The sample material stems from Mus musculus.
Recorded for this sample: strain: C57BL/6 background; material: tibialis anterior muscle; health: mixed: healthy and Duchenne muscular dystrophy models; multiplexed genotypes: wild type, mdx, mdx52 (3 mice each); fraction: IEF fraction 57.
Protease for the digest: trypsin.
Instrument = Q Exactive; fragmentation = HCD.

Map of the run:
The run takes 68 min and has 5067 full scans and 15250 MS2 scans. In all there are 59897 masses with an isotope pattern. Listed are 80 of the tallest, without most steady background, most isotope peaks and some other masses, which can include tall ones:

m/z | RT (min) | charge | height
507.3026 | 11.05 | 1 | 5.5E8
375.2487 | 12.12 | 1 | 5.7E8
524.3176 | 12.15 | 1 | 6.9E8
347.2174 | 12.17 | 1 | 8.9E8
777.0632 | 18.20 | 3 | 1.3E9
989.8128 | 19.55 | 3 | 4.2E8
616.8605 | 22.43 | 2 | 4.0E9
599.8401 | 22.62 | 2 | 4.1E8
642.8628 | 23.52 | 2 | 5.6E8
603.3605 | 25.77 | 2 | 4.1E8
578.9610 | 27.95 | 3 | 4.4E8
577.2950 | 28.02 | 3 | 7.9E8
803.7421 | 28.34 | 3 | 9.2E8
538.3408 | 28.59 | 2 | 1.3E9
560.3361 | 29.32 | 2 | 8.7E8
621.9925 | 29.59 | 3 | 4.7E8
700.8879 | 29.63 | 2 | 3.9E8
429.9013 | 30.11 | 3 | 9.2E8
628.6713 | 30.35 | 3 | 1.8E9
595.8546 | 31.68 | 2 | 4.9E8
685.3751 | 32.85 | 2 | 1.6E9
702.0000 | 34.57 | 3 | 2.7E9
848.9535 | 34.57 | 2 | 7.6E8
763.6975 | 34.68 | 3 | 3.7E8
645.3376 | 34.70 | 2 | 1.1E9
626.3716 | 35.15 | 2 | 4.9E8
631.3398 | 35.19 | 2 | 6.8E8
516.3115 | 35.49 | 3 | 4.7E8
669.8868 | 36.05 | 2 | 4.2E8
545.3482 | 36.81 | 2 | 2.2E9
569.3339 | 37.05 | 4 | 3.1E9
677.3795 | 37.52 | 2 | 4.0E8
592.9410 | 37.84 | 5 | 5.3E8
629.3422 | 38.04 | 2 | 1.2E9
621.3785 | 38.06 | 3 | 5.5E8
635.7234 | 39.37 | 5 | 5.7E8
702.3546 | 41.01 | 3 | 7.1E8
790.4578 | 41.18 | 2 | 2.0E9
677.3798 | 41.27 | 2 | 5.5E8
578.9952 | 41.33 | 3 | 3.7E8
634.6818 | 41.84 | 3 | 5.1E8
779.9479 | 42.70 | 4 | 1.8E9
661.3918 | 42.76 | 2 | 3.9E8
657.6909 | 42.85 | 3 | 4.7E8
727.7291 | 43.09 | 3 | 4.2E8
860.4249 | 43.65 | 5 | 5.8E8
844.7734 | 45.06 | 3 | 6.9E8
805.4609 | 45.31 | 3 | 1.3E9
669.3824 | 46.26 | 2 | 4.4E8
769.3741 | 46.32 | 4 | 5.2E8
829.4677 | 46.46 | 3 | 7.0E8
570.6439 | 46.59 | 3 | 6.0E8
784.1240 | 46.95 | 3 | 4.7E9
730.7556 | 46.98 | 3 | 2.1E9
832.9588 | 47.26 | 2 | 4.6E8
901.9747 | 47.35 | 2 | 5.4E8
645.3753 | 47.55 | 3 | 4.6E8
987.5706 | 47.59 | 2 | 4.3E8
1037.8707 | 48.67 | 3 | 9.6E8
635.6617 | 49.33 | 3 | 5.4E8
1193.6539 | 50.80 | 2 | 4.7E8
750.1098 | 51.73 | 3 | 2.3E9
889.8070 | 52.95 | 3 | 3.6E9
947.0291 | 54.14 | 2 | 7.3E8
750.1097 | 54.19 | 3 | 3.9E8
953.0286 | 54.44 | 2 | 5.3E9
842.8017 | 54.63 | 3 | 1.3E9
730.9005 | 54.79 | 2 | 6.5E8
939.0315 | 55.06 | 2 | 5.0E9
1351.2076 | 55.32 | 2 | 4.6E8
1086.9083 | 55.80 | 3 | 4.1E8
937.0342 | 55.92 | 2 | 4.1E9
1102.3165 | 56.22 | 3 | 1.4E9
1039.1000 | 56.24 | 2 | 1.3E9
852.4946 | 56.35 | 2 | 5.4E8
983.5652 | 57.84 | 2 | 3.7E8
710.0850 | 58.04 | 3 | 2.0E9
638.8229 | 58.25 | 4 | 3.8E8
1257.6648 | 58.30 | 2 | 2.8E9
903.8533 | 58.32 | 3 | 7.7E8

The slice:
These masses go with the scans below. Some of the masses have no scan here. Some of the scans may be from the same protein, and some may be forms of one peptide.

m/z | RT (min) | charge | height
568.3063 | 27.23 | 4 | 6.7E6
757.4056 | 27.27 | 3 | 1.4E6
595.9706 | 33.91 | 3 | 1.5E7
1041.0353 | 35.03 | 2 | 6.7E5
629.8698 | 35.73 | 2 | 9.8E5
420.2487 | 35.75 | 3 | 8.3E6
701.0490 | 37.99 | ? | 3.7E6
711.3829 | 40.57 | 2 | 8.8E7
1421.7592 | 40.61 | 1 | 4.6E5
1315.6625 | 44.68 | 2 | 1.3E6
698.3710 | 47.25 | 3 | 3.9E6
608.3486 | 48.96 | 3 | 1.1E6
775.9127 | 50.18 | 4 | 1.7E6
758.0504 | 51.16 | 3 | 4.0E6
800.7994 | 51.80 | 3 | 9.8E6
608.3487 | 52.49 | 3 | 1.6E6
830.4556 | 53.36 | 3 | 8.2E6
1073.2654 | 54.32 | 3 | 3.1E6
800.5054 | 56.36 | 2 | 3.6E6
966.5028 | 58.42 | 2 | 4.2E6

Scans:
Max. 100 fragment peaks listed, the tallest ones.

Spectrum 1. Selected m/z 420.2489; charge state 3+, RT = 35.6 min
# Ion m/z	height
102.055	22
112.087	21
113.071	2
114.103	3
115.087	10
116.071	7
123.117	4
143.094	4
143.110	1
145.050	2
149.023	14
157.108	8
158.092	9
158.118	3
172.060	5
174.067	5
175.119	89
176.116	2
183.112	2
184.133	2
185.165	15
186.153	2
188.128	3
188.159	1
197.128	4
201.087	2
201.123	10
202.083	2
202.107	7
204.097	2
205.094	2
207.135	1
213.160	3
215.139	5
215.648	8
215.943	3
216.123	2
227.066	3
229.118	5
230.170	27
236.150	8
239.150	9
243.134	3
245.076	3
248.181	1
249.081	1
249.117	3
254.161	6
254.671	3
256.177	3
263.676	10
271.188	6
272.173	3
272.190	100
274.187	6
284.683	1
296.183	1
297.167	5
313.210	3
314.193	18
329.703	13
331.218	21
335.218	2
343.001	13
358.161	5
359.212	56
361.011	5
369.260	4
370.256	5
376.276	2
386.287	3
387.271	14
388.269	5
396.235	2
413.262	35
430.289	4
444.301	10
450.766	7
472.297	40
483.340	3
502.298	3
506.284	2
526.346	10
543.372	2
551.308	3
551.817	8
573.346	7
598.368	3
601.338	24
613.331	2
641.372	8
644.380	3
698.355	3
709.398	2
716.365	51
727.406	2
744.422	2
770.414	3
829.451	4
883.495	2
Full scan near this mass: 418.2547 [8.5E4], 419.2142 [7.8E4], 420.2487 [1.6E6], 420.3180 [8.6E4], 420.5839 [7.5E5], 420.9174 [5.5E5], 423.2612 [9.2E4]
ID: (+229.16)-ELEDLVRR
Probability: 99%
Source protein: NAD-dependent protein deacetylase sirtuin-2 (Sirt2, Q8VDQ8)
Peak identities:
ion	m/z
E immonium	102.055
R-NH3 immonium	112.087
y1-H2O	157.108
y1-NH3	158.092
y1	175.119
internal-LV-CO	185.165
internal-DL-CO	201.123
y3-NH3^2+	207.135
internal-LV	213.160
internal-LE-CO	215.139
y3^2+	215.648
internal-ED-H2O	227.066
internal-DL	229.118
intact tag	230.170
internal-LE	243.134
internal-ED	245.076
internal-VR	256.177
y4-NH3^2+	263.676
y4^2+	272.190
y2-H2O	313.210
y2-NH3	314.193
y5^2+	329.703
y2	331.218
internal-LED	358.161
b1	359.212
internal-LVR	369.260
y3-NH3	413.262
y3	430.289
a2	444.301
y7^2+	450.766
b2	472.297
y4-NH3	526.346
y4	543.372
a3	573.346
b3	601.338
y5-NH3	641.372
b4-H2O	698.355
b4	716.365
y6-NH3	770.414
b5	829.451
y7-NH3	883.495

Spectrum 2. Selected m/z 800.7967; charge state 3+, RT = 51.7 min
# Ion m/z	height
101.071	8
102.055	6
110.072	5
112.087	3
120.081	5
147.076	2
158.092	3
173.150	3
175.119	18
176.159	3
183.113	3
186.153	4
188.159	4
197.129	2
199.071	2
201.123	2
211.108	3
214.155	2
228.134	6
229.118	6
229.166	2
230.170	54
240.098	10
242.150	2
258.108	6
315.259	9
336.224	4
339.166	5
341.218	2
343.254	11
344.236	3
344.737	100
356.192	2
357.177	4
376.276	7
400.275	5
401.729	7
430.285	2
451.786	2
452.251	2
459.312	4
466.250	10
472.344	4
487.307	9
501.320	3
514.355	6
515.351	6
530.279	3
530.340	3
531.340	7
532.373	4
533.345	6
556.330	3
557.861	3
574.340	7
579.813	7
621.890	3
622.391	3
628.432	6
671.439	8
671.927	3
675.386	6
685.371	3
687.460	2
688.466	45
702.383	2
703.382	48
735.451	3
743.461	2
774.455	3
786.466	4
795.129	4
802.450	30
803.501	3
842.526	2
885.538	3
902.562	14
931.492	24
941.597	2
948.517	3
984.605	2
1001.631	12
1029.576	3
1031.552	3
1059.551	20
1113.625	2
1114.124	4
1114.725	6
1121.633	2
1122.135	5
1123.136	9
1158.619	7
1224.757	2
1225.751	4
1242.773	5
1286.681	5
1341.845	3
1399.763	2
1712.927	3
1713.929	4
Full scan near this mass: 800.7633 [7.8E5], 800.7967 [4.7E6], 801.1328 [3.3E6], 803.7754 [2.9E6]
ID: unknown

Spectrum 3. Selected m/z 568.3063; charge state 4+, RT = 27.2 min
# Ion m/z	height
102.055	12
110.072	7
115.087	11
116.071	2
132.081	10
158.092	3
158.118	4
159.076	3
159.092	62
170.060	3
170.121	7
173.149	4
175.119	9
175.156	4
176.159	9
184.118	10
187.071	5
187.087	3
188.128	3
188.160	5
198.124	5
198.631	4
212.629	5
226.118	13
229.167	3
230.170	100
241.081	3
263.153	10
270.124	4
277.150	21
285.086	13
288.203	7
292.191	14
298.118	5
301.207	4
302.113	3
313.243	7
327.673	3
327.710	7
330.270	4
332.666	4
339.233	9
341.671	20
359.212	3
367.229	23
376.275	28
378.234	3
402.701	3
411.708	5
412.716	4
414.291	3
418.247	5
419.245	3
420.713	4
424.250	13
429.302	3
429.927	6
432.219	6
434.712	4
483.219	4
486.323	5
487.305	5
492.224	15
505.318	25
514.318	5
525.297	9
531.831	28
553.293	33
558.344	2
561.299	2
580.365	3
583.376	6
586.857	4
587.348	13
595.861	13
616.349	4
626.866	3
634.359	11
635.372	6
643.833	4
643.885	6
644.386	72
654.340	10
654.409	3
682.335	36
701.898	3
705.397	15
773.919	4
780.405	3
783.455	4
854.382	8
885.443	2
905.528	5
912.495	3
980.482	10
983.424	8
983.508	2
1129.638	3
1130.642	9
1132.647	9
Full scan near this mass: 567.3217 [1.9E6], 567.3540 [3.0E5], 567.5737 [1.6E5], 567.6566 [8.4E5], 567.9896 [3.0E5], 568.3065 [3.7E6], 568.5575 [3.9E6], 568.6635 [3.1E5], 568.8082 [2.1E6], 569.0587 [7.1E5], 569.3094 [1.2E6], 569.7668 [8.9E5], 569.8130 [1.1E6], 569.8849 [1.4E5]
ID: (+229.16)-HGEEWDPQK(+229.16)AEEK(+229.16)
Probability: 99%
Source protein: Sperm-associated antigen 7 (Spag7, Q7TNE3)
Peak identities:
ion	m/z
E immonium	102.055
H immonium	110.072
internal-GE-CO	159.076
W immonium	159.092
b1^2+	184.118
internal-GE	187.071
internal-PQ-CO	198.124
b2^2+	212.629
internal-PQ	226.118
intact tag	230.170
b3^2+	277.150
internal-WD	302.113
b4-H2O^2+	332.666
a1	339.233
b4^2+	341.671
b1	367.229
y1	376.275
b2	424.250
internal-K(+229.16)A	429.302
y7^3+	429.927
b5^2+	434.712
b6-H2O^2+	483.219
internal-QK(+229.16)	486.323
y2-H2O	487.305
b6^2+	492.224
y2	505.318
a3	525.297
y5^2+	531.831
b3	553.293
internal-K(+229.16)AE	558.344
internal-PQK(+229.16)	583.376
y6-H2O^2+	586.857
y6-NH3^2+	587.348
y6^2+	595.861
y3-H2O	616.349
y3	634.359
y7^2+	644.386
a4	654.340
internal-PQK(+229.16)A	654.409
b4	682.335
y8^2+	701.898
y4	705.397
internal-PQK(+229.16)AE	783.455
internal-PQK(+229.16)AEE	912.495

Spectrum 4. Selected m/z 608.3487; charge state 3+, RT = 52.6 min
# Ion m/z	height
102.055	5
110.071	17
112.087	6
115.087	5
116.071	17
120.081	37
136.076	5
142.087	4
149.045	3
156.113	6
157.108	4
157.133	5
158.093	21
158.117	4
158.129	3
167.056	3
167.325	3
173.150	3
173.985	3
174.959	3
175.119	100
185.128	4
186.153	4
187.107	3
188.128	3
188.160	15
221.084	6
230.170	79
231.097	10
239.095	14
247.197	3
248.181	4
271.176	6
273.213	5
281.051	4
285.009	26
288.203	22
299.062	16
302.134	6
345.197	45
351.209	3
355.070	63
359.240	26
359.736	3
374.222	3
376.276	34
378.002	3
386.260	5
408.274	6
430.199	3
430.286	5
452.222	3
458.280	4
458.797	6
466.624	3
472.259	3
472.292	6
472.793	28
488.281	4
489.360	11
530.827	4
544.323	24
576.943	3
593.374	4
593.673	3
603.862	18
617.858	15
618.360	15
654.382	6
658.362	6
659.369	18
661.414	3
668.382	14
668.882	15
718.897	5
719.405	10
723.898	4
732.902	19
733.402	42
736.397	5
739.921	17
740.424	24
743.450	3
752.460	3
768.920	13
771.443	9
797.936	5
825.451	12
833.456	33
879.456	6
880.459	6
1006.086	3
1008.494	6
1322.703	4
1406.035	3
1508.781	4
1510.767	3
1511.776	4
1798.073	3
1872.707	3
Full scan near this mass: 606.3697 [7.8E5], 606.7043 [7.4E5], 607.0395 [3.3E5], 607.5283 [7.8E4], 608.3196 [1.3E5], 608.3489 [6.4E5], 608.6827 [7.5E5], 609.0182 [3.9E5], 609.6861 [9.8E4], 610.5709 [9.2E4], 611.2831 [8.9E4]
ID: (+229.16)-DLK(+229.16)EE(+14.02)FTEALR
Probability: 90%
Source protein: Tripeptidyl-peptidase 2 (Tpp2, Q64514)
Peak identities:
ion	m/z
E immonium	102.055
R-NH3 immonium	112.087
F immonium	120.081
y1-H2O	157.108
y1-NH3	158.093
y1	175.119
intact tag	230.170
y2-NH3	271.176
y2	288.203
internal-TEA	302.134
b1	345.197
y3	359.240
b3^2+	408.274
a2	430.286
b2	458.280
b4^2+	472.793
y4	488.281
b5^2+	544.323
b6^2+	617.858
b6^2+ isotope	618.360
b7-H2O^2+	659.369
b7^2+	668.382
b7^2+ isotope	668.882
b8-H2O^2+	723.898
b8^2+	732.902
y6	736.397
y10^2+	739.921
y10^2+ isotope	740.424
internal-LK(+229.16)EE(+14.02)	743.450
y7	879.456
y7 isotope	880.459
y8	1008.494

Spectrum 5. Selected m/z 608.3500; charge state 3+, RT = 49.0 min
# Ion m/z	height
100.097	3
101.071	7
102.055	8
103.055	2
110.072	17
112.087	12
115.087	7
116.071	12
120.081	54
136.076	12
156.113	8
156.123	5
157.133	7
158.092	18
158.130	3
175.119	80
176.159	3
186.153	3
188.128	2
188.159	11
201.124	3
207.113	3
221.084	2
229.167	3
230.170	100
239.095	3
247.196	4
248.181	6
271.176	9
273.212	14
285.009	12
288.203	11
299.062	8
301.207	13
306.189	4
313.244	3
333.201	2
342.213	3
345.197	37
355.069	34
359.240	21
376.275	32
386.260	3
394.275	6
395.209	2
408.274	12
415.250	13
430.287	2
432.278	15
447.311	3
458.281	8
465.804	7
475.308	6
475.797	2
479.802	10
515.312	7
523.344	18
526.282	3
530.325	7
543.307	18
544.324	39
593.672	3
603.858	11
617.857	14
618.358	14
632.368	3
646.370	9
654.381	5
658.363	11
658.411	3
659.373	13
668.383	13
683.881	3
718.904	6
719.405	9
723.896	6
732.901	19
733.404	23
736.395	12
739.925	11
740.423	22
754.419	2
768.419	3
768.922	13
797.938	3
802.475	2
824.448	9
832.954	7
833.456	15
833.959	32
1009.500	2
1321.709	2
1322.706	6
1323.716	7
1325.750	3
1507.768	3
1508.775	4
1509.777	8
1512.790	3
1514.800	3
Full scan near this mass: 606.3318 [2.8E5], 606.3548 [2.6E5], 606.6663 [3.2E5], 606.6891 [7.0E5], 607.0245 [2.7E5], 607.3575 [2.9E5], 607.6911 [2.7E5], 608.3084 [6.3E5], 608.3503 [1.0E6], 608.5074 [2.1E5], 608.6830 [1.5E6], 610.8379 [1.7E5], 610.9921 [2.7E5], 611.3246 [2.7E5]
The same precursor as scan 4, but 4 min earlier. A modification may sit on another residue here, which would move the fragments between the two sites. Recurring here: that scan's b6^2+, b7^2+, b8^2+, y1, y2, y3, y6 and y10^2+.
ID: (+229.16)-DLK(+229.16)E(+14.02)EFTEALR
Probability: 85%
Source protein: Tripeptidyl-peptidase 2 (Tpp2, Q64514)
Peak identities:
ion	m/z
E immonium	102.055
R-NH3 immonium	112.087
F immonium	120.081
y1-NH3	158.092
y1	175.119
intact tag	230.170
y2-NH3	271.176
y2	288.203
y3-NH3	342.213
b1	345.197
y3	359.240
b3^2+	408.274
a2	430.287
b2	458.281
b4^2+	479.802
b5^2+	544.324
b6^2+	617.857
b6^2+ isotope	618.358
b7-H2O^2+	659.373
b7^2+	668.383
b8-H2O^2+	723.896
b8^2+	732.901
b8^2+ isotope	733.404
y6	736.395
y10^2+	739.925
b9^2+	768.419

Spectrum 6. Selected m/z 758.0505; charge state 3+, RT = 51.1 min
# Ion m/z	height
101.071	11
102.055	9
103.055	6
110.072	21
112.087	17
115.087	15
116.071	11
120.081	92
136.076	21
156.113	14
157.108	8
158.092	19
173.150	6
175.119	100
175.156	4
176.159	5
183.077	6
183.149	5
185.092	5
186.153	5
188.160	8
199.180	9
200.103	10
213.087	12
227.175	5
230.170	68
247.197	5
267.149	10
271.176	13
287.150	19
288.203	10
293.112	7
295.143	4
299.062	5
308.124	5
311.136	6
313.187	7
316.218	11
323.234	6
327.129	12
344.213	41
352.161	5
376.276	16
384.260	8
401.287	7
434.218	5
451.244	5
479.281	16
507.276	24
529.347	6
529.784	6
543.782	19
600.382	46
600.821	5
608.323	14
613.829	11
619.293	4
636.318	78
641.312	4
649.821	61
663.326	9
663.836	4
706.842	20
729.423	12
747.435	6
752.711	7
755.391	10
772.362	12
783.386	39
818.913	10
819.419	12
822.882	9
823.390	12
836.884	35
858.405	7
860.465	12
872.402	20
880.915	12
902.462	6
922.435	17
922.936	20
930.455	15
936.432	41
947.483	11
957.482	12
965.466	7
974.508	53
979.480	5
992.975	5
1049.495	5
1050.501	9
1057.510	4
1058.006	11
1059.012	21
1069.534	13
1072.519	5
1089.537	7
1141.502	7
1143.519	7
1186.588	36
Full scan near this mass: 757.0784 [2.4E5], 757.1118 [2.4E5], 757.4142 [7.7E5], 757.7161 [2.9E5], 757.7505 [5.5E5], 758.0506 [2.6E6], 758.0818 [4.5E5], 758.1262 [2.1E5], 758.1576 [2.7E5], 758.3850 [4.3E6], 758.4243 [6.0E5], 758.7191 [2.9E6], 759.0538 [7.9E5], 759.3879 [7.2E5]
ID: (+229.16)-NYEFFRPDNMEAQLIR
Probability: 99%
Source protein: 6-phosphofructo-2-kinase/fructose-2,6-bisphosphatase 1 (Pfkfb1, P70266)
Peak identities:
ion	m/z
Q immonium	101.071
E immonium	102.055
R-NH3 immonium	112.087
F immonium	120.081
Y immonium	136.076
y1-H2O	157.108
y1-NH3	158.092
y1	175.119
internal-PD-CO	185.092
internal-LI-CO	199.180
internal-AQ	200.103
internal-PD	213.087
internal-LI	227.175
intact tag	230.170
internal-FF-CO	267.149
y2-NH3	271.176
y2	288.203
internal-YE	293.112
internal-FF	295.143
internal-AQL	313.187
a1	316.218
internal-PDN	327.129
b1	344.213
y3-NH3	384.260
y3	401.287
internal-FFR	451.244
a2	479.281
b2	507.276
y4	529.347
b6^2+	543.782
y5	600.382
a3	608.323
b3-NH3	619.293
b3	636.318
b8-NH3^2+	641.312
b8^2+	649.821
b9^2+	706.842
y6	729.423
a4	755.391
b10^2+	772.362
b4	783.386
y13^2+	818.913
y13^2+ isotope	819.419
b11^2+	836.884
y7	860.465
b12^2+	872.402
a5	902.462
b5	930.455
b13^2+	936.432
y8-NH3	957.482
y8	974.508
b14^2+	992.975
b6-NH3	1069.534
y9	1089.537
y10	1186.588

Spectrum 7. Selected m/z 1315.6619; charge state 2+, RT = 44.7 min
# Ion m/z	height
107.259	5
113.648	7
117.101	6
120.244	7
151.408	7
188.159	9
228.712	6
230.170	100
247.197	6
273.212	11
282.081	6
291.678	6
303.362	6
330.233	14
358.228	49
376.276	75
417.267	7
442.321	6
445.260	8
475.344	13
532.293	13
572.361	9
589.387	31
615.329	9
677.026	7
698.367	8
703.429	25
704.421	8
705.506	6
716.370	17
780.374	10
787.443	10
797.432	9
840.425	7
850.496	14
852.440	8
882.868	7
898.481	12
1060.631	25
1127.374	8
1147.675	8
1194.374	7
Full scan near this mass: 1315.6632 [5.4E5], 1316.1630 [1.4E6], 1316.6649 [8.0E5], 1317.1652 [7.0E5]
ID: (+229.16)-QSSM(+15.99)TVM(+15.99)EAQESPLFNNVK(+229.16)
Probability: 99%
Source protein: Vacuolar protein-sorting-associated protein 25 (Vps25, Q9CQ80)
Peak identities:
ion	m/z
intact tag	230.170
a1	330.233
b1	358.228
y1	376.276
a2	417.267
b2	445.260
y2	475.344
b3	532.293
y3-NH3	572.361
y3	589.387
b4-CH4SO	615.329
y4	703.429
b5	780.374
y5	850.496
y7	1060.631
y8	1147.675

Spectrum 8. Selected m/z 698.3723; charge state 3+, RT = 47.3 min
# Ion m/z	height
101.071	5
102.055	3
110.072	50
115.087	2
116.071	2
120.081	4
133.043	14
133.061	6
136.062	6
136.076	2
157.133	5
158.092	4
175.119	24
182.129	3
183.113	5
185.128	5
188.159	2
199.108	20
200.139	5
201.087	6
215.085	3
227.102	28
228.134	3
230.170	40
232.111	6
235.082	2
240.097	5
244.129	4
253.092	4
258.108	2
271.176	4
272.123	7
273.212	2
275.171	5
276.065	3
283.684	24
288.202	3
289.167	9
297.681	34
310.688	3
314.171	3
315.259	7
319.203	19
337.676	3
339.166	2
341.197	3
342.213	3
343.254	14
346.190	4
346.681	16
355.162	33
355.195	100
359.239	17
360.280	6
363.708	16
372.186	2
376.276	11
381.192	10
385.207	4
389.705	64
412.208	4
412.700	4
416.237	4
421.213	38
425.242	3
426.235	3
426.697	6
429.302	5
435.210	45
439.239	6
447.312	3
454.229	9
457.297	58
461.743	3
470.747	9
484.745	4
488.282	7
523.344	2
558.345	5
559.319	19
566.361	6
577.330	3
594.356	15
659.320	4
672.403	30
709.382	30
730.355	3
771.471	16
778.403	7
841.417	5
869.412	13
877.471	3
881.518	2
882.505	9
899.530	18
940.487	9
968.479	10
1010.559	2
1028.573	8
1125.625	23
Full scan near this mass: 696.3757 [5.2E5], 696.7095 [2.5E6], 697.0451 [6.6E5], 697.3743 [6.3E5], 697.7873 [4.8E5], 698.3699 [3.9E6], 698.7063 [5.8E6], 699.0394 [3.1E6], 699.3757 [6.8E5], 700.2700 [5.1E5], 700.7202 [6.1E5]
ID: (+229.16)-INHDC(+57.02)VPEQVIAEAIR
Probability: 99%
Source protein: Phosphatidylinositol 4,5-bisphosphate 3-kinase catalytic subunit alpha isoform (Pik3ca, P42337)
Peak identities:
ion	m/z
Q immonium	101.071
E immonium	102.055
H immonium	110.072
C(cam) immonium	133.043
internal-IA-CO	157.133
y1-NH3	158.092
y1	175.119
internal-IA	185.128
internal-PE-CO	199.108
internal-QV-CO	200.139
internal-AE	201.087
internal-PE	227.102
internal-QV	228.134
intact tag	230.170
internal-EQ-H2O	240.097
internal-HD	253.092
internal-EQ	258.108
y2-NH3	271.176
internal-AEA	272.123
internal-DC(+57.02)	276.065
y2	288.202
b3-NH3^2+	289.167
b3^2+	297.681
internal-IAE	314.171
a1	315.259
y3-NH3	342.213
b1	343.254
b4-H2O^2+	346.190
b4-NH3^2+	346.681
internal-PEQ	355.162
b4^2+	355.195
y3	359.239
internal-IAEA	385.207
b5-NH3^2+	426.697
a2	429.302
b5^2+	435.210
internal-VPEQ	454.229
b2	457.297
b6^2+	484.745
y4	488.282
y5	559.319
a3	566.361
b3-NH3	577.330
b3	594.356
y6	672.403
b4	709.382
y7	771.471
a5	841.417
b5	869.412
y8-H2O	881.518
y8-NH3	882.505
y8	899.530
a6	940.487
b6	968.479
y9-H2O	1010.559
y9	1028.573
y10	1125.625

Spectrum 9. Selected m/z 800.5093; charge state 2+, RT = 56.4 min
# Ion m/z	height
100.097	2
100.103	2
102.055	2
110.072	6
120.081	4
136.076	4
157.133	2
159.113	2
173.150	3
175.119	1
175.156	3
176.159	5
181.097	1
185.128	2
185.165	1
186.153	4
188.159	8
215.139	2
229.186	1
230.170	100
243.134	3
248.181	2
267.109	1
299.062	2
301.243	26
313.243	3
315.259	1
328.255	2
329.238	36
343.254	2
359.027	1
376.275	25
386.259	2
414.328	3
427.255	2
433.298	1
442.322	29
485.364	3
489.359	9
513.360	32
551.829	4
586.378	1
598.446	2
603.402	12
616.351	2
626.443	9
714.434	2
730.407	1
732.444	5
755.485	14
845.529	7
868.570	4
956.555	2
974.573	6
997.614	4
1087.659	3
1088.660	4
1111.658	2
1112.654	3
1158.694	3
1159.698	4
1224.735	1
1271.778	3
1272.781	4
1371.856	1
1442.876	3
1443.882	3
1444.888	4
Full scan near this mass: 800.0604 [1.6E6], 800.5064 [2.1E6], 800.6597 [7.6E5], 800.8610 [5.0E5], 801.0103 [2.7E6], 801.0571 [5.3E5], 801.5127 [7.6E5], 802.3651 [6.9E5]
ID: (+229.16)-VLAIELENLK(+229.16)
Probability: 99%
Source protein: Shootin-1 (Shtn1, Q8K2Q9)
Peak identities:
ion	m/z
E immonium	102.055
internal-LA-CO	157.133
internal-LA	185.128
internal-IE-CO	215.139
intact tag	230.170
internal-IE	243.134
a1	301.243
b1	329.238
y1	376.275
a2	414.328
internal-LAIE	427.255
b2	442.322
a3	485.364
y2	489.359
b3	513.360
y3-NH3	586.378
a4	598.446
y3	603.402
b4	626.443
y4-H2O	714.434
y4	732.444
b5	755.485
y5	845.529
b6	868.570
y6-H2O	956.555
y6	974.573
b7	997.614
y7	1087.659
y7 isotope	1088.660
b8	1111.658
y8	1158.694
y8 isotope	1159.698
b9	1224.735
y9	1271.778
y9 isotope	1272.781

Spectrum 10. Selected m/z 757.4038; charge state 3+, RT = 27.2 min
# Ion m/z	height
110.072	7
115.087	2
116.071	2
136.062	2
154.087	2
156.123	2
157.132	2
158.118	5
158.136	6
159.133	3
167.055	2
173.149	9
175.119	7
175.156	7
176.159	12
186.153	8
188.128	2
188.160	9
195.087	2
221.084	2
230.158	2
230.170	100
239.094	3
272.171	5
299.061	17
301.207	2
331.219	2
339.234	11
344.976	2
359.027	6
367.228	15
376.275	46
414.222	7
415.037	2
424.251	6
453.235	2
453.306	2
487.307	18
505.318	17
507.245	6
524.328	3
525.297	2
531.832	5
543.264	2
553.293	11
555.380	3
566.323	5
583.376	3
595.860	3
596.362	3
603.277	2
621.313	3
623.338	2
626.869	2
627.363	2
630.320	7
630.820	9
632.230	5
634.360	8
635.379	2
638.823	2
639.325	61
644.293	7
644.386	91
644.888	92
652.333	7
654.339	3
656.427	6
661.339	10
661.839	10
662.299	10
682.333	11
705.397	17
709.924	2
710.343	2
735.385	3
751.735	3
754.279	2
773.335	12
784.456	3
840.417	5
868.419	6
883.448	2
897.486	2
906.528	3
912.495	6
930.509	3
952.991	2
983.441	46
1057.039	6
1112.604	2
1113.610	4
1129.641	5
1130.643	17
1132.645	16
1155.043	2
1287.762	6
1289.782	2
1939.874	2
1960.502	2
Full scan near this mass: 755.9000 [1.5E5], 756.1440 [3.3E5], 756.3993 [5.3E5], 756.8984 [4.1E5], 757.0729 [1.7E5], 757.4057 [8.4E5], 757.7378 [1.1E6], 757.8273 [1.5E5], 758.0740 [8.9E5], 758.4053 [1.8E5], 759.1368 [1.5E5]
Same neutral mass as scan 3, at another charge and at about the same time. The peaks in common include scan 3's b4, y1, y2, y3, y4, y5^2+, y6^2+ and y7^2+.
ID: (+229.16)-HGEEWDPQK(+229.16)AEEK(+229.16)
Probability: 99%
Source protein: Sperm-associated antigen 7 (Spag7, Q7TNE3)
Peak identities:
ion	m/z
H immonium	110.072
intact tag	230.170
a1	339.234
b1	367.228
y1	376.275
b2	424.251
y2-H2O	487.307
y2	505.318
a3	525.297
y5^2+	531.832
b3	553.293
internal-PQK(+229.16)	583.376
y6^2+	595.860
y6^2+ isotope	596.362
y3	634.360
y7-H2O^2+	635.379
y7^2+	644.386
y7^2+ isotope	644.888
a4	654.339
b4	682.333
y4	705.397
p-NH3^3+	751.735
a5	840.417
b5	868.419
b11^2+	883.448
internal-PQK(+229.16)AEE	912.495
b6	983.441
y7	1287.762

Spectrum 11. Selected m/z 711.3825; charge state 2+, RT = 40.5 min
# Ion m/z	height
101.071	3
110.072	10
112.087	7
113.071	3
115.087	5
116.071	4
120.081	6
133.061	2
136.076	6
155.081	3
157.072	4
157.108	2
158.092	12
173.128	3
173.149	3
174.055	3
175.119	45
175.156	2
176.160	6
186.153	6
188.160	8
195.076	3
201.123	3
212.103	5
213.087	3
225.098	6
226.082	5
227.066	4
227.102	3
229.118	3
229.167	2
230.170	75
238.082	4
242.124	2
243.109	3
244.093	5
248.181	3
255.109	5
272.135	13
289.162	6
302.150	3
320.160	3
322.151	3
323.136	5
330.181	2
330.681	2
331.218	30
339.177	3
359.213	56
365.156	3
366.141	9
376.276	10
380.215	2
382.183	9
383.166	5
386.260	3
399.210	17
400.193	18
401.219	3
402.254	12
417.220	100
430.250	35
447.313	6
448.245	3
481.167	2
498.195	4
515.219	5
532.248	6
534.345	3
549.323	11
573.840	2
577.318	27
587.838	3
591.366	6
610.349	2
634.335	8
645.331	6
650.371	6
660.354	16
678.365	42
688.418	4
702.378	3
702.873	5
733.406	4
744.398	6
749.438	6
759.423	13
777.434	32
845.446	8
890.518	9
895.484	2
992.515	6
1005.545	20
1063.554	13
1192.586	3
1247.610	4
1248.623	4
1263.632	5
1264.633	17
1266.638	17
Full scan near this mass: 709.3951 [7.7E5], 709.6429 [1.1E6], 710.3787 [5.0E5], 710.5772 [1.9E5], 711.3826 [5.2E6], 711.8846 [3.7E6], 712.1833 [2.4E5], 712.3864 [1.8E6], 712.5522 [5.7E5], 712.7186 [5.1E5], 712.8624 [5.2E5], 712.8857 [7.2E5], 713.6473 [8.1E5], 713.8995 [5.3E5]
ID: (+229.16)-EAFTVIDQNR
Probability: 99%
Source protein: Myosin regulatory light chain 11 (Myl11, P97457)
Peak identities:
ion	m/z
Q immonium	101.071
R-NH3 immonium	112.087
F immonium	120.081
y1-H2O	157.108
y1-NH3	158.092
internal-TV-CO	173.128
y1	175.119
internal-TV	201.123
internal-ID	229.118
intact tag	230.170
internal-QN	243.109
internal-DQ	244.093
y2-NH3	272.135
y2	289.162
internal-AFT-H2O	302.150
internal-AFT	320.160
a1	331.218
b1	359.213
y3-H2O	399.210
y3-NH3	400.193
a2	402.254
y3	417.220
b2	430.250
y4-NH3	515.219
y4	532.248
a3	549.323
b3	577.318
y5	645.331
a4	650.371
b4-H2O	660.354
b4	678.365
p-H2O^2+	702.378
p-NH3^2+	702.873
y6	744.398
a5	749.438
b5-H2O	759.423
b5	777.434
y7	845.446
b6	890.518
y8	992.515
b7	1005.545
y9	1063.554

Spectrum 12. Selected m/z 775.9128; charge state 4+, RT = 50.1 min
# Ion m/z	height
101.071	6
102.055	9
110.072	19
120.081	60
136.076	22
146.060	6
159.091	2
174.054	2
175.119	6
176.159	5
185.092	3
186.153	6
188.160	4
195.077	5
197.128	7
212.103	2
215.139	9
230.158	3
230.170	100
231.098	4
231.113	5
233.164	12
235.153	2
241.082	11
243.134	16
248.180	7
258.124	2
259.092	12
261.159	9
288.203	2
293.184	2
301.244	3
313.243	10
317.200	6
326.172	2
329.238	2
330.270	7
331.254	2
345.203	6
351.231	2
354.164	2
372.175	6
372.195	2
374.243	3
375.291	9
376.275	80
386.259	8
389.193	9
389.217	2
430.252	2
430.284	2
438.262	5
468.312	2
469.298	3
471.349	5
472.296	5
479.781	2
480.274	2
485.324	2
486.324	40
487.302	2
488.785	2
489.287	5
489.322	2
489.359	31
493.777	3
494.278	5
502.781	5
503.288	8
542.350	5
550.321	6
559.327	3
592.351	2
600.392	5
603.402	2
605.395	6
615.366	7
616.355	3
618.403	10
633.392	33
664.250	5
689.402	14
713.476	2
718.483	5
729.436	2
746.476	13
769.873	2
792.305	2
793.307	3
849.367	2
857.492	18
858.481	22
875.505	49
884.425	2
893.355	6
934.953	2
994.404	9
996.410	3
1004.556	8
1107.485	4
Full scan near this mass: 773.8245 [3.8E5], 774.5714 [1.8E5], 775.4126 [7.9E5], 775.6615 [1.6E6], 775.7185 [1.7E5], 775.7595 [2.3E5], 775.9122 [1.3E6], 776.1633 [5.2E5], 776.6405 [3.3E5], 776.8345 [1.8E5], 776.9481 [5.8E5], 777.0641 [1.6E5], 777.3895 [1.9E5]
ID: (+229.16)-KQFLEELLTTQC(+57.02)DRFSQEEIK(+229.16)
Probability: 65%
Other candidates: K(+229.16)QFLEELLTTQC(+57.02)DRFSQEEIK(+229.16), probability 25%
Same sequence; the site is what is uncertain.
Source protein: Myosin regulatory light chain 11 (Myl11, P97457)
Peak identities (best match):
ion	m/z
Q immonium	101.071
E immonium	102.055
F immonium	120.081
internal-LT-H2O	197.128
internal-LT	215.139
intact tag	230.170
internal-EE-CO	231.098
internal-FL-CO	233.164
b2-NH3^2+	235.153
internal-EE-H2O	241.082
internal-LE	243.134
internal-EE	259.092
internal-FL	261.159
b3^2+	317.200
a1	330.270
internal-LEE-H2O	354.164
internal-LEE	372.175
y1	376.275
internal-QFL	389.217
b5^2+	438.262
b2-H2O	468.312
b2-NH3	469.298
y2-H2O	471.349
b2	486.324
y2	489.359
b6-H2O^2+	493.777
b6^2+	502.781
b7-H2O^2+	550.321
b7^2+	559.327
y3-H2O	600.392
a3	605.395
y3	618.403
b3	633.392
a4	718.483
y4-H2O	729.436
b4	746.476
b6	1004.556

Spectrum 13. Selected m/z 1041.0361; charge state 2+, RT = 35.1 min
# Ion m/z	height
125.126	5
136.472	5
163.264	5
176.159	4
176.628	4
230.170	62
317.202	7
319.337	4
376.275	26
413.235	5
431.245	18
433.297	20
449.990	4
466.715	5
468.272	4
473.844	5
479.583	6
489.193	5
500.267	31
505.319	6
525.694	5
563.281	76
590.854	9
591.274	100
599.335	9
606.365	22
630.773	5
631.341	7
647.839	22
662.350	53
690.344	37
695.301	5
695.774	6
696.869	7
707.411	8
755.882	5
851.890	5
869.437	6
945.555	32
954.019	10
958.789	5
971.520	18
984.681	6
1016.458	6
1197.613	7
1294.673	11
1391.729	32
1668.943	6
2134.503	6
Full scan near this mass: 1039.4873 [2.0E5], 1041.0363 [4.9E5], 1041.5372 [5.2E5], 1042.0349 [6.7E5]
ID: (+229.16)-SNC(+57.02)VPPPETYTTEK(+229.16)
Probability: 99%
Source protein: UPF0690 protein C1orf52 homolog (Q9CWU4)
Peak identities:
ion	m/z
intact tag	230.170
b1	317.202
y1	376.275
b2-H2O	413.235
b2	431.245
y2	505.319
a3	563.281
b3	591.274
y3	606.365
y9^2+	647.839
a4	662.350
b4	690.344
y4	707.411
y6	971.520
y8	1197.613
y9	1294.673
y10	1391.729

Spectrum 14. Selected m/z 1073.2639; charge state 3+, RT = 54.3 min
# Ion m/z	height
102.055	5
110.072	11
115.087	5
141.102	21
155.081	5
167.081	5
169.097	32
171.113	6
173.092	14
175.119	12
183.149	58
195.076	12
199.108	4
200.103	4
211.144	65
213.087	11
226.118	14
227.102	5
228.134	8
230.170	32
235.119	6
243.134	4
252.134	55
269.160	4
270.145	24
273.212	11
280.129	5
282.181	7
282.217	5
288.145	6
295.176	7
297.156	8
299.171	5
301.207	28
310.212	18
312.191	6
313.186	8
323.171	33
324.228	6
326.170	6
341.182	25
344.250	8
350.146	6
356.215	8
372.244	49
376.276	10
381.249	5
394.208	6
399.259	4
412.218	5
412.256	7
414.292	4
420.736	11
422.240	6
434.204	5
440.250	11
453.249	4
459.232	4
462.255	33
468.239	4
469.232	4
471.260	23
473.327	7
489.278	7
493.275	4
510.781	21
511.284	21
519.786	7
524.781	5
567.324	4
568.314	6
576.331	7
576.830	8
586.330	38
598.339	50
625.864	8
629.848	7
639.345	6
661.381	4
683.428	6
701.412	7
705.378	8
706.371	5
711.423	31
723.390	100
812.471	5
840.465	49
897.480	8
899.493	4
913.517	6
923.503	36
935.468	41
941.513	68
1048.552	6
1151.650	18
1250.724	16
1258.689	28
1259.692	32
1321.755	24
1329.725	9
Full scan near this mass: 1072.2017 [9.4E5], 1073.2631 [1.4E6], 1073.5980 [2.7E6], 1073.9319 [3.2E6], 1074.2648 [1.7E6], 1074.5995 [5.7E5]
ID: (+229.16)-AAPELETPLVAPATAVQAPLLPDHPATAAR
Probability: 99%
Source protein: Proline rich basic protein 1 (Prob1, A0A087WR45)
Peak identities:
ion	m/z
E immonium	102.055
H immonium	110.072
internal-AP-CO	141.102
internal-AT-H2O	155.081
internal-AP	169.097
internal-VA	171.113
internal-AT	173.092
y1	175.119
internal-PL-CO	183.149
internal-TP	199.108
internal-QA	200.103
internal-PL	211.144
internal-PD	213.087
internal-PE	227.102
internal-VQ	228.134
intact tag	230.170
internal-HP	235.119
internal-EL	243.134
internal-PAT-H2O	252.134
internal-PAT	270.145
a1	273.212
internal-APL	282.181
internal-QAP	297.156
internal-AVQ	299.171
b1	301.207
internal-PLV	310.212
internal-TPL	312.191
internal-PLL	324.228
internal-LPD	326.170
internal-APAT	341.182
a2	344.250
internal-PDH	350.146
b2	372.244
internal-PLVA	381.249
internal-PATAA	412.218
internal-PATAV	440.250
y9-H2O^2+	459.232
y9^2+	468.239
internal-PELE	469.232
y5	489.278
y10^2+	524.781
y6-H2O	568.314
y6	586.330
b4	598.339
y12^2+	629.848
a5	683.428
y7-H2O	705.378
b5	711.423
y7	723.390
a6	812.471
b6	840.465
a7	913.517
b7-H2O	923.503
y9	935.468
b7	941.513
y10	1048.552
b9	1151.650
b10	1250.724
y12	1258.689
y12 isotope	1259.692
b11	1321.755
y13	1329.725

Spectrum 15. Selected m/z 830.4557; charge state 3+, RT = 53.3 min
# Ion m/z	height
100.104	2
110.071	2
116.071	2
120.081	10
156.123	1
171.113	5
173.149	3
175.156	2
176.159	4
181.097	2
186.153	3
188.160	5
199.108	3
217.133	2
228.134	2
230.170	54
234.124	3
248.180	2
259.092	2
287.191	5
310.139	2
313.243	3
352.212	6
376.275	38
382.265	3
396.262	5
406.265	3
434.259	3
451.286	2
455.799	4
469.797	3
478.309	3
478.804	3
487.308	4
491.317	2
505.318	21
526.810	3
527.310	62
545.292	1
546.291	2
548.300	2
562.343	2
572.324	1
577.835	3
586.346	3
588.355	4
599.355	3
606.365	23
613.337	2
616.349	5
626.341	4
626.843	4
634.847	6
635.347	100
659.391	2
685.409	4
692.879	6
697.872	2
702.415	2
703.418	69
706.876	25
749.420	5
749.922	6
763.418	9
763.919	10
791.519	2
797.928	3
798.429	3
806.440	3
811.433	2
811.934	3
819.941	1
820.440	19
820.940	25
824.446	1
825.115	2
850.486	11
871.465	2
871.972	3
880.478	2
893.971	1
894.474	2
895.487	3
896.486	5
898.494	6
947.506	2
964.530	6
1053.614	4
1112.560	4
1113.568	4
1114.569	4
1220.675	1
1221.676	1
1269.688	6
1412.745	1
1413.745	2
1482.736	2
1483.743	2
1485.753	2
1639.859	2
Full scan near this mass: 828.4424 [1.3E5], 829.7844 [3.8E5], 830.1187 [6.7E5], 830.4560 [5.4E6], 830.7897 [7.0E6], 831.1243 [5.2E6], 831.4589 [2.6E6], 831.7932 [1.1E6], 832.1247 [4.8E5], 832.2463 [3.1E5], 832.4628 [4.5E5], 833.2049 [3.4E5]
ID: (+229.16)-GFK(+229.16)FDTDE(+14.02)LNFPTEK(+229.16)
Probability: 90%
Source protein: Sodium/potassium-transporting ATPase subunit alpha-2 (Atp1a2, Q6PIE5)
Peak identities:
ion	m/z
F immonium	120.081
internal-PT-CO	171.113
internal-PT-H2O	181.097
internal-PT	199.108
internal-LN	228.134
intact tag	230.170
internal-DE(+14.02)	259.092
b1	287.191
y4^2+	352.212
y1	376.275
b3^2+	396.262
a2	406.265
b2	434.259
b4^2+	469.797
y2-H2O	487.308
y2	505.318
b5^2+	527.310
b6^2+	577.835
y3-H2O	588.355
y3	606.365
b7-H2O^2+	626.341
b7-H2O^2+ isotope	626.843
b7^2+	635.347
y4-H2O	685.409
b8-H2O^2+	697.872
y4	703.418
b8^2+	706.876
b9^2+	763.418
b9^2+ isotope	763.919
b3	791.519
b10-H2O^2+	811.433
b10-NH3^2+	811.934
b10^2+	820.440
b10^2+ isotope	820.940
p-H2O^3+	824.446
y5	850.486
b11^2+	893.971
b11^2+ isotope	894.474
y6-NH3	947.506
y6	964.530
b5	1053.614
y8	1220.675
y8 isotope	1221.676
b7	1269.688
b8	1412.745
b8 isotope	1413.745
b10	1639.859

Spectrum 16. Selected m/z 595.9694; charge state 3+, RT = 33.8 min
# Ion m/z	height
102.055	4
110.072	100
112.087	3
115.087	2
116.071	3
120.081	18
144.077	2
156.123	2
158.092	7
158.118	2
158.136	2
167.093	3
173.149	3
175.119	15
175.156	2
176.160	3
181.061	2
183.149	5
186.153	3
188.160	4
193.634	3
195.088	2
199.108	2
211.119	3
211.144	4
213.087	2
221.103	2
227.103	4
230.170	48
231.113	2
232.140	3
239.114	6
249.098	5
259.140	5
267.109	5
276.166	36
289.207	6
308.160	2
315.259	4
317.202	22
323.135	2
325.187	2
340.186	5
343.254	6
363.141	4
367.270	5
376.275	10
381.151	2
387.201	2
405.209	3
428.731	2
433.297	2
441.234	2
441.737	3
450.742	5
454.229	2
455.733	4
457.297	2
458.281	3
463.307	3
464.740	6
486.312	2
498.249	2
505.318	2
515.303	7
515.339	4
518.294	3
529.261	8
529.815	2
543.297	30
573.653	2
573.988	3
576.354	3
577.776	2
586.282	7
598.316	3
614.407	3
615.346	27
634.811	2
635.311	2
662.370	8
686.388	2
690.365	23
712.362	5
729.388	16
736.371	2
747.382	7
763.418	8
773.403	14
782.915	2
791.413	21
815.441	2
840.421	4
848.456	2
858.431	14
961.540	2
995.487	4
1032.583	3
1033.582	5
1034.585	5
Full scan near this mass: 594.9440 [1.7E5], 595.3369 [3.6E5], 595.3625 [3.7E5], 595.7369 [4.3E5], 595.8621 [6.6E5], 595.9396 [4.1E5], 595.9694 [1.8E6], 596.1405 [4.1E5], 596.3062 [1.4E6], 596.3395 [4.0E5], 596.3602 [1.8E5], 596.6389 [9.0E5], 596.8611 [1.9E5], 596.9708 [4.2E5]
ID: (+229.16)-SPEFTHENPLETR
Probability: 99%
Source protein: Sodium/potassium-transporting ATPase subunit alpha-2 (Atp1a2, Q6PIE5)
Peak identities:
ion	m/z
E immonium	102.055
H immonium	110.072
R-NH3 immonium	112.087
F immonium	120.081
y1-NH3	158.092
y1	175.119
internal-PL-CO	183.149
internal-PE-CO	199.108
internal-TH-CO	211.119
internal-PL	211.144
internal-TH-H2O	221.103
internal-PE	227.103
intact tag	230.170
internal-TH	239.114
internal-HE-H2O	249.098
y2-NH3	259.140
internal-HE	267.109
y2	276.166
a1	289.207
b1	317.202
internal-NPL	325.187
internal-PLE	340.186
internal-HEN-H2O	363.141
internal-HEN	381.151
y3-H2O	387.201
y3	405.209
internal-PLET	441.234
internal-ENPL	454.229
b6-H2O^2+	455.733
b6^2+	464.740
y8^2+	498.249
a3	515.303
y4	518.294
b7^2+	529.261
b3	543.297
b8^2+	586.282
y5-NH3	598.316
y5	615.346
b9^2+	634.811
b9^2+ isotope	635.311
a4	662.370
b4	690.365
y6-NH3	712.362
y6	729.388
a5	763.418
b5-H2O	773.403
b5	791.413
y7-H2O	840.421
y7	858.431
y8	995.487

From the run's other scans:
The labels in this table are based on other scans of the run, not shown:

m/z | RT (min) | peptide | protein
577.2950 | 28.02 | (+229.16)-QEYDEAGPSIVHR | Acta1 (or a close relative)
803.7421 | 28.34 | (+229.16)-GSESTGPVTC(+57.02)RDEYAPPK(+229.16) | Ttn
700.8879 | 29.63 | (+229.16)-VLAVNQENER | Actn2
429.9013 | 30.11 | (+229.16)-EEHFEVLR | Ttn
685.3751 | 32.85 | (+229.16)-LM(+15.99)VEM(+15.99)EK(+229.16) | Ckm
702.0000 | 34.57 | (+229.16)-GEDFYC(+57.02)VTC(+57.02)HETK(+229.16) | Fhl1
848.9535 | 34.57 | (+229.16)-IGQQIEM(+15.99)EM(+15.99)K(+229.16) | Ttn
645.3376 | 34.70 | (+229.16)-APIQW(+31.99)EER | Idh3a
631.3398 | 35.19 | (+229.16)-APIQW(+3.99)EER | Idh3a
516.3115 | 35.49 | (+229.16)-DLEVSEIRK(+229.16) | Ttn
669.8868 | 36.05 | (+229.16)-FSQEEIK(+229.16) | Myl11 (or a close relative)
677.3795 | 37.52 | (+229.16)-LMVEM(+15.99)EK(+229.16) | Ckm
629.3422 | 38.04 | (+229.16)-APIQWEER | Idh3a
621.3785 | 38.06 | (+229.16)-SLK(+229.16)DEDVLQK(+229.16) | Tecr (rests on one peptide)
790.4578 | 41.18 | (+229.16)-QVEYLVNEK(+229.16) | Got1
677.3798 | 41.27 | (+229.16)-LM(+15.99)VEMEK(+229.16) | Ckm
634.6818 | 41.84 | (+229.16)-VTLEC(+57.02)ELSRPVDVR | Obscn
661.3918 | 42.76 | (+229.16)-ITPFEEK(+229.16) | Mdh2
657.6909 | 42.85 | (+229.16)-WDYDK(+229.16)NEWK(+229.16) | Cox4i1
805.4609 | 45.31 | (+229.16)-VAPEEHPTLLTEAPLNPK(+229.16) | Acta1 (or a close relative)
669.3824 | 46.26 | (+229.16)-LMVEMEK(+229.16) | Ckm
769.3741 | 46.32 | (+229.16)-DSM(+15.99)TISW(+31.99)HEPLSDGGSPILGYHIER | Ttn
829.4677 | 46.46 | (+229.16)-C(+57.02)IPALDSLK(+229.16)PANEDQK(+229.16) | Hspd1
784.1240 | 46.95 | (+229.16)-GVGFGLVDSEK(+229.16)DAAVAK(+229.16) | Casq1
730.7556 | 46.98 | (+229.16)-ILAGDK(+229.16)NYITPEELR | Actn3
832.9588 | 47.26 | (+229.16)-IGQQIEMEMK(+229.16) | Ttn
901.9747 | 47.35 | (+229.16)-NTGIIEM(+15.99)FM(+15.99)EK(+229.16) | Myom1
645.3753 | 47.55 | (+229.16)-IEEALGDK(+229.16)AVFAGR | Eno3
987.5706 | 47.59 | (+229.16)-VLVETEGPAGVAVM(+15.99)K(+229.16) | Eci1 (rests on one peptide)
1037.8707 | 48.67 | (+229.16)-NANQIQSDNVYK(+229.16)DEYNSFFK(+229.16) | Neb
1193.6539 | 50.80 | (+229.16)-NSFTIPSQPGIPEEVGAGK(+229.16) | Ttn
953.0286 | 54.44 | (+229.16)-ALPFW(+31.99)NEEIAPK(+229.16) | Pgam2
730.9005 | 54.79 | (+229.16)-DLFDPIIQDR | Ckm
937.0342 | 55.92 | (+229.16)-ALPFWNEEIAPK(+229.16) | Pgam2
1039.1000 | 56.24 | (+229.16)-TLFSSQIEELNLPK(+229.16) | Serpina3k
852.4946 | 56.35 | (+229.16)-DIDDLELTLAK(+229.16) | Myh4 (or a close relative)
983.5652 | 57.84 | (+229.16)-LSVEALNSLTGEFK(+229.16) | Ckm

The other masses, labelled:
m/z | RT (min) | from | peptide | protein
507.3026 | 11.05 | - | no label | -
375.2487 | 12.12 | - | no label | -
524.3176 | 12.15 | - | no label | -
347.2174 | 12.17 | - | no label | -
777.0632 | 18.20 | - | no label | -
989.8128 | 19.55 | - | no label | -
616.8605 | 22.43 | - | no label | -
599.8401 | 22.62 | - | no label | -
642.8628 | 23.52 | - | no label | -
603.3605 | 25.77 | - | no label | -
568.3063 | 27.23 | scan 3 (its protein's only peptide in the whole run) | (+229.16)-HGEEWDPQK(+229.16)AEEK(+229.16) | Spag7 (rests on one peptide)
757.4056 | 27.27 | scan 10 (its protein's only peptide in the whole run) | (+229.16)-HGEEWDPQK(+229.16)AEEK(+229.16) | Spag7 (rests on one peptide)
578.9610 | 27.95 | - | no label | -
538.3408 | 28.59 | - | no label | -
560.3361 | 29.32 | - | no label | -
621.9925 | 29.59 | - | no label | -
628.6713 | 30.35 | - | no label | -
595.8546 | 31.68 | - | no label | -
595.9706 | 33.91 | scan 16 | (+229.16)-SPEFTHENPLETR | Atp1a2
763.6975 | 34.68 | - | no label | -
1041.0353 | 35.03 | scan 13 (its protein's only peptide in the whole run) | (+229.16)-SNC(+57.02)VPPPETYTTEK(+229.16) | UPF0690 protein C1orf52 homolog (Q9CWU4) (rests on one peptide)
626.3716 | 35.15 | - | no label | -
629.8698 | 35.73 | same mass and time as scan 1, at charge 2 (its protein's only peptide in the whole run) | (+229.16)-ELEDLVRR | Sirt2 (rests on one peptide)
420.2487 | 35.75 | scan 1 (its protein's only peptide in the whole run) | (+229.16)-ELEDLVRR | Sirt2 (rests on one peptide)
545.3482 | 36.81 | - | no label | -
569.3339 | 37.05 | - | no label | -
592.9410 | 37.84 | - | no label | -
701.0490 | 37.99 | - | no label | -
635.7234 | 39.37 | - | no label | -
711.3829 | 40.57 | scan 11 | (+229.16)-EAFTVIDQNR | Myl11
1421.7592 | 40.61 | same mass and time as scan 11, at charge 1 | (+229.16)-EAFTVIDQNR | Myl11
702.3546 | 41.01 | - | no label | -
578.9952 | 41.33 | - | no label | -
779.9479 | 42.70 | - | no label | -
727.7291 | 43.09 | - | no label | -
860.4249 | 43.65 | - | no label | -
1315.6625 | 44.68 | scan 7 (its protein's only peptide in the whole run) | (+229.16)-QSSM(+15.99)TVM(+15.99)EAQESPLFNNVK(+229.16) | Vps25 (rests on one peptide)
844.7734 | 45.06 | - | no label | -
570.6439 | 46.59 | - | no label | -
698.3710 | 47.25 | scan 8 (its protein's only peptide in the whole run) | (+229.16)-INHDC(+57.02)VPEQVIAEAIR | Pik3ca (rests on one peptide)
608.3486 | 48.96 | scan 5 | (+229.16)-DLK(+229.16)E(+14.02)EFTEALR | Tpp2
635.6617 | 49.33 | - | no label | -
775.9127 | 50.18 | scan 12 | (+229.16)-KQFLEELLTTQC(+57.02)DRFSQEEIK(+229.16) (site uncertain) | Myl11
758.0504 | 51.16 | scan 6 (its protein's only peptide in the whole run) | (+229.16)-NYEFFRPDNMEAQLIR | Pfkfb1 (rests on one peptide)
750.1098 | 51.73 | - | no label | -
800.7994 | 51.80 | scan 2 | no label | -
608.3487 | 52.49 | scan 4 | (+229.16)-DLK(+229.16)EE(+14.02)FTEALR | Tpp2
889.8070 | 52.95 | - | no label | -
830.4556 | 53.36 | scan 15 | (+229.16)-GFK(+229.16)FDTDE(+14.02)LNFPTEK(+229.16) | Atp1a2
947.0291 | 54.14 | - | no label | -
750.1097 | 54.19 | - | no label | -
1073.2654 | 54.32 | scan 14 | (+229.16)-AAPELETPLVAPATAVQAPLLPDHPATAAR | Prob1
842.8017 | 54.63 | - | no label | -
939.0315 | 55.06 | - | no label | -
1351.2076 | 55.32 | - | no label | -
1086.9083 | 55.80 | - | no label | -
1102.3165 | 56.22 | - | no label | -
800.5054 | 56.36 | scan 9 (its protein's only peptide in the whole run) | (+229.16)-VLAIELENLK(+229.16) | Shtn1 (rests on one peptide)
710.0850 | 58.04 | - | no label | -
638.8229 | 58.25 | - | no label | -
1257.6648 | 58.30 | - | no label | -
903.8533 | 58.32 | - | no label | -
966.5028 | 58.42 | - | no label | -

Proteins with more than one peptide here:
- Scans 11 and 12: 2 peptides of Myosin regulatory light chain 11 (Myl11, P97457). These scans cover residues 32-41 and 117-137 of its 169 residues.
- Scans 15 and 16: 2 peptides of Sodium/potassium-transporting ATPase subunit alpha-2 (Atp1a2, Q6PIE5). These scans cover residues 226-238 and 565-579 of its 1020 residues.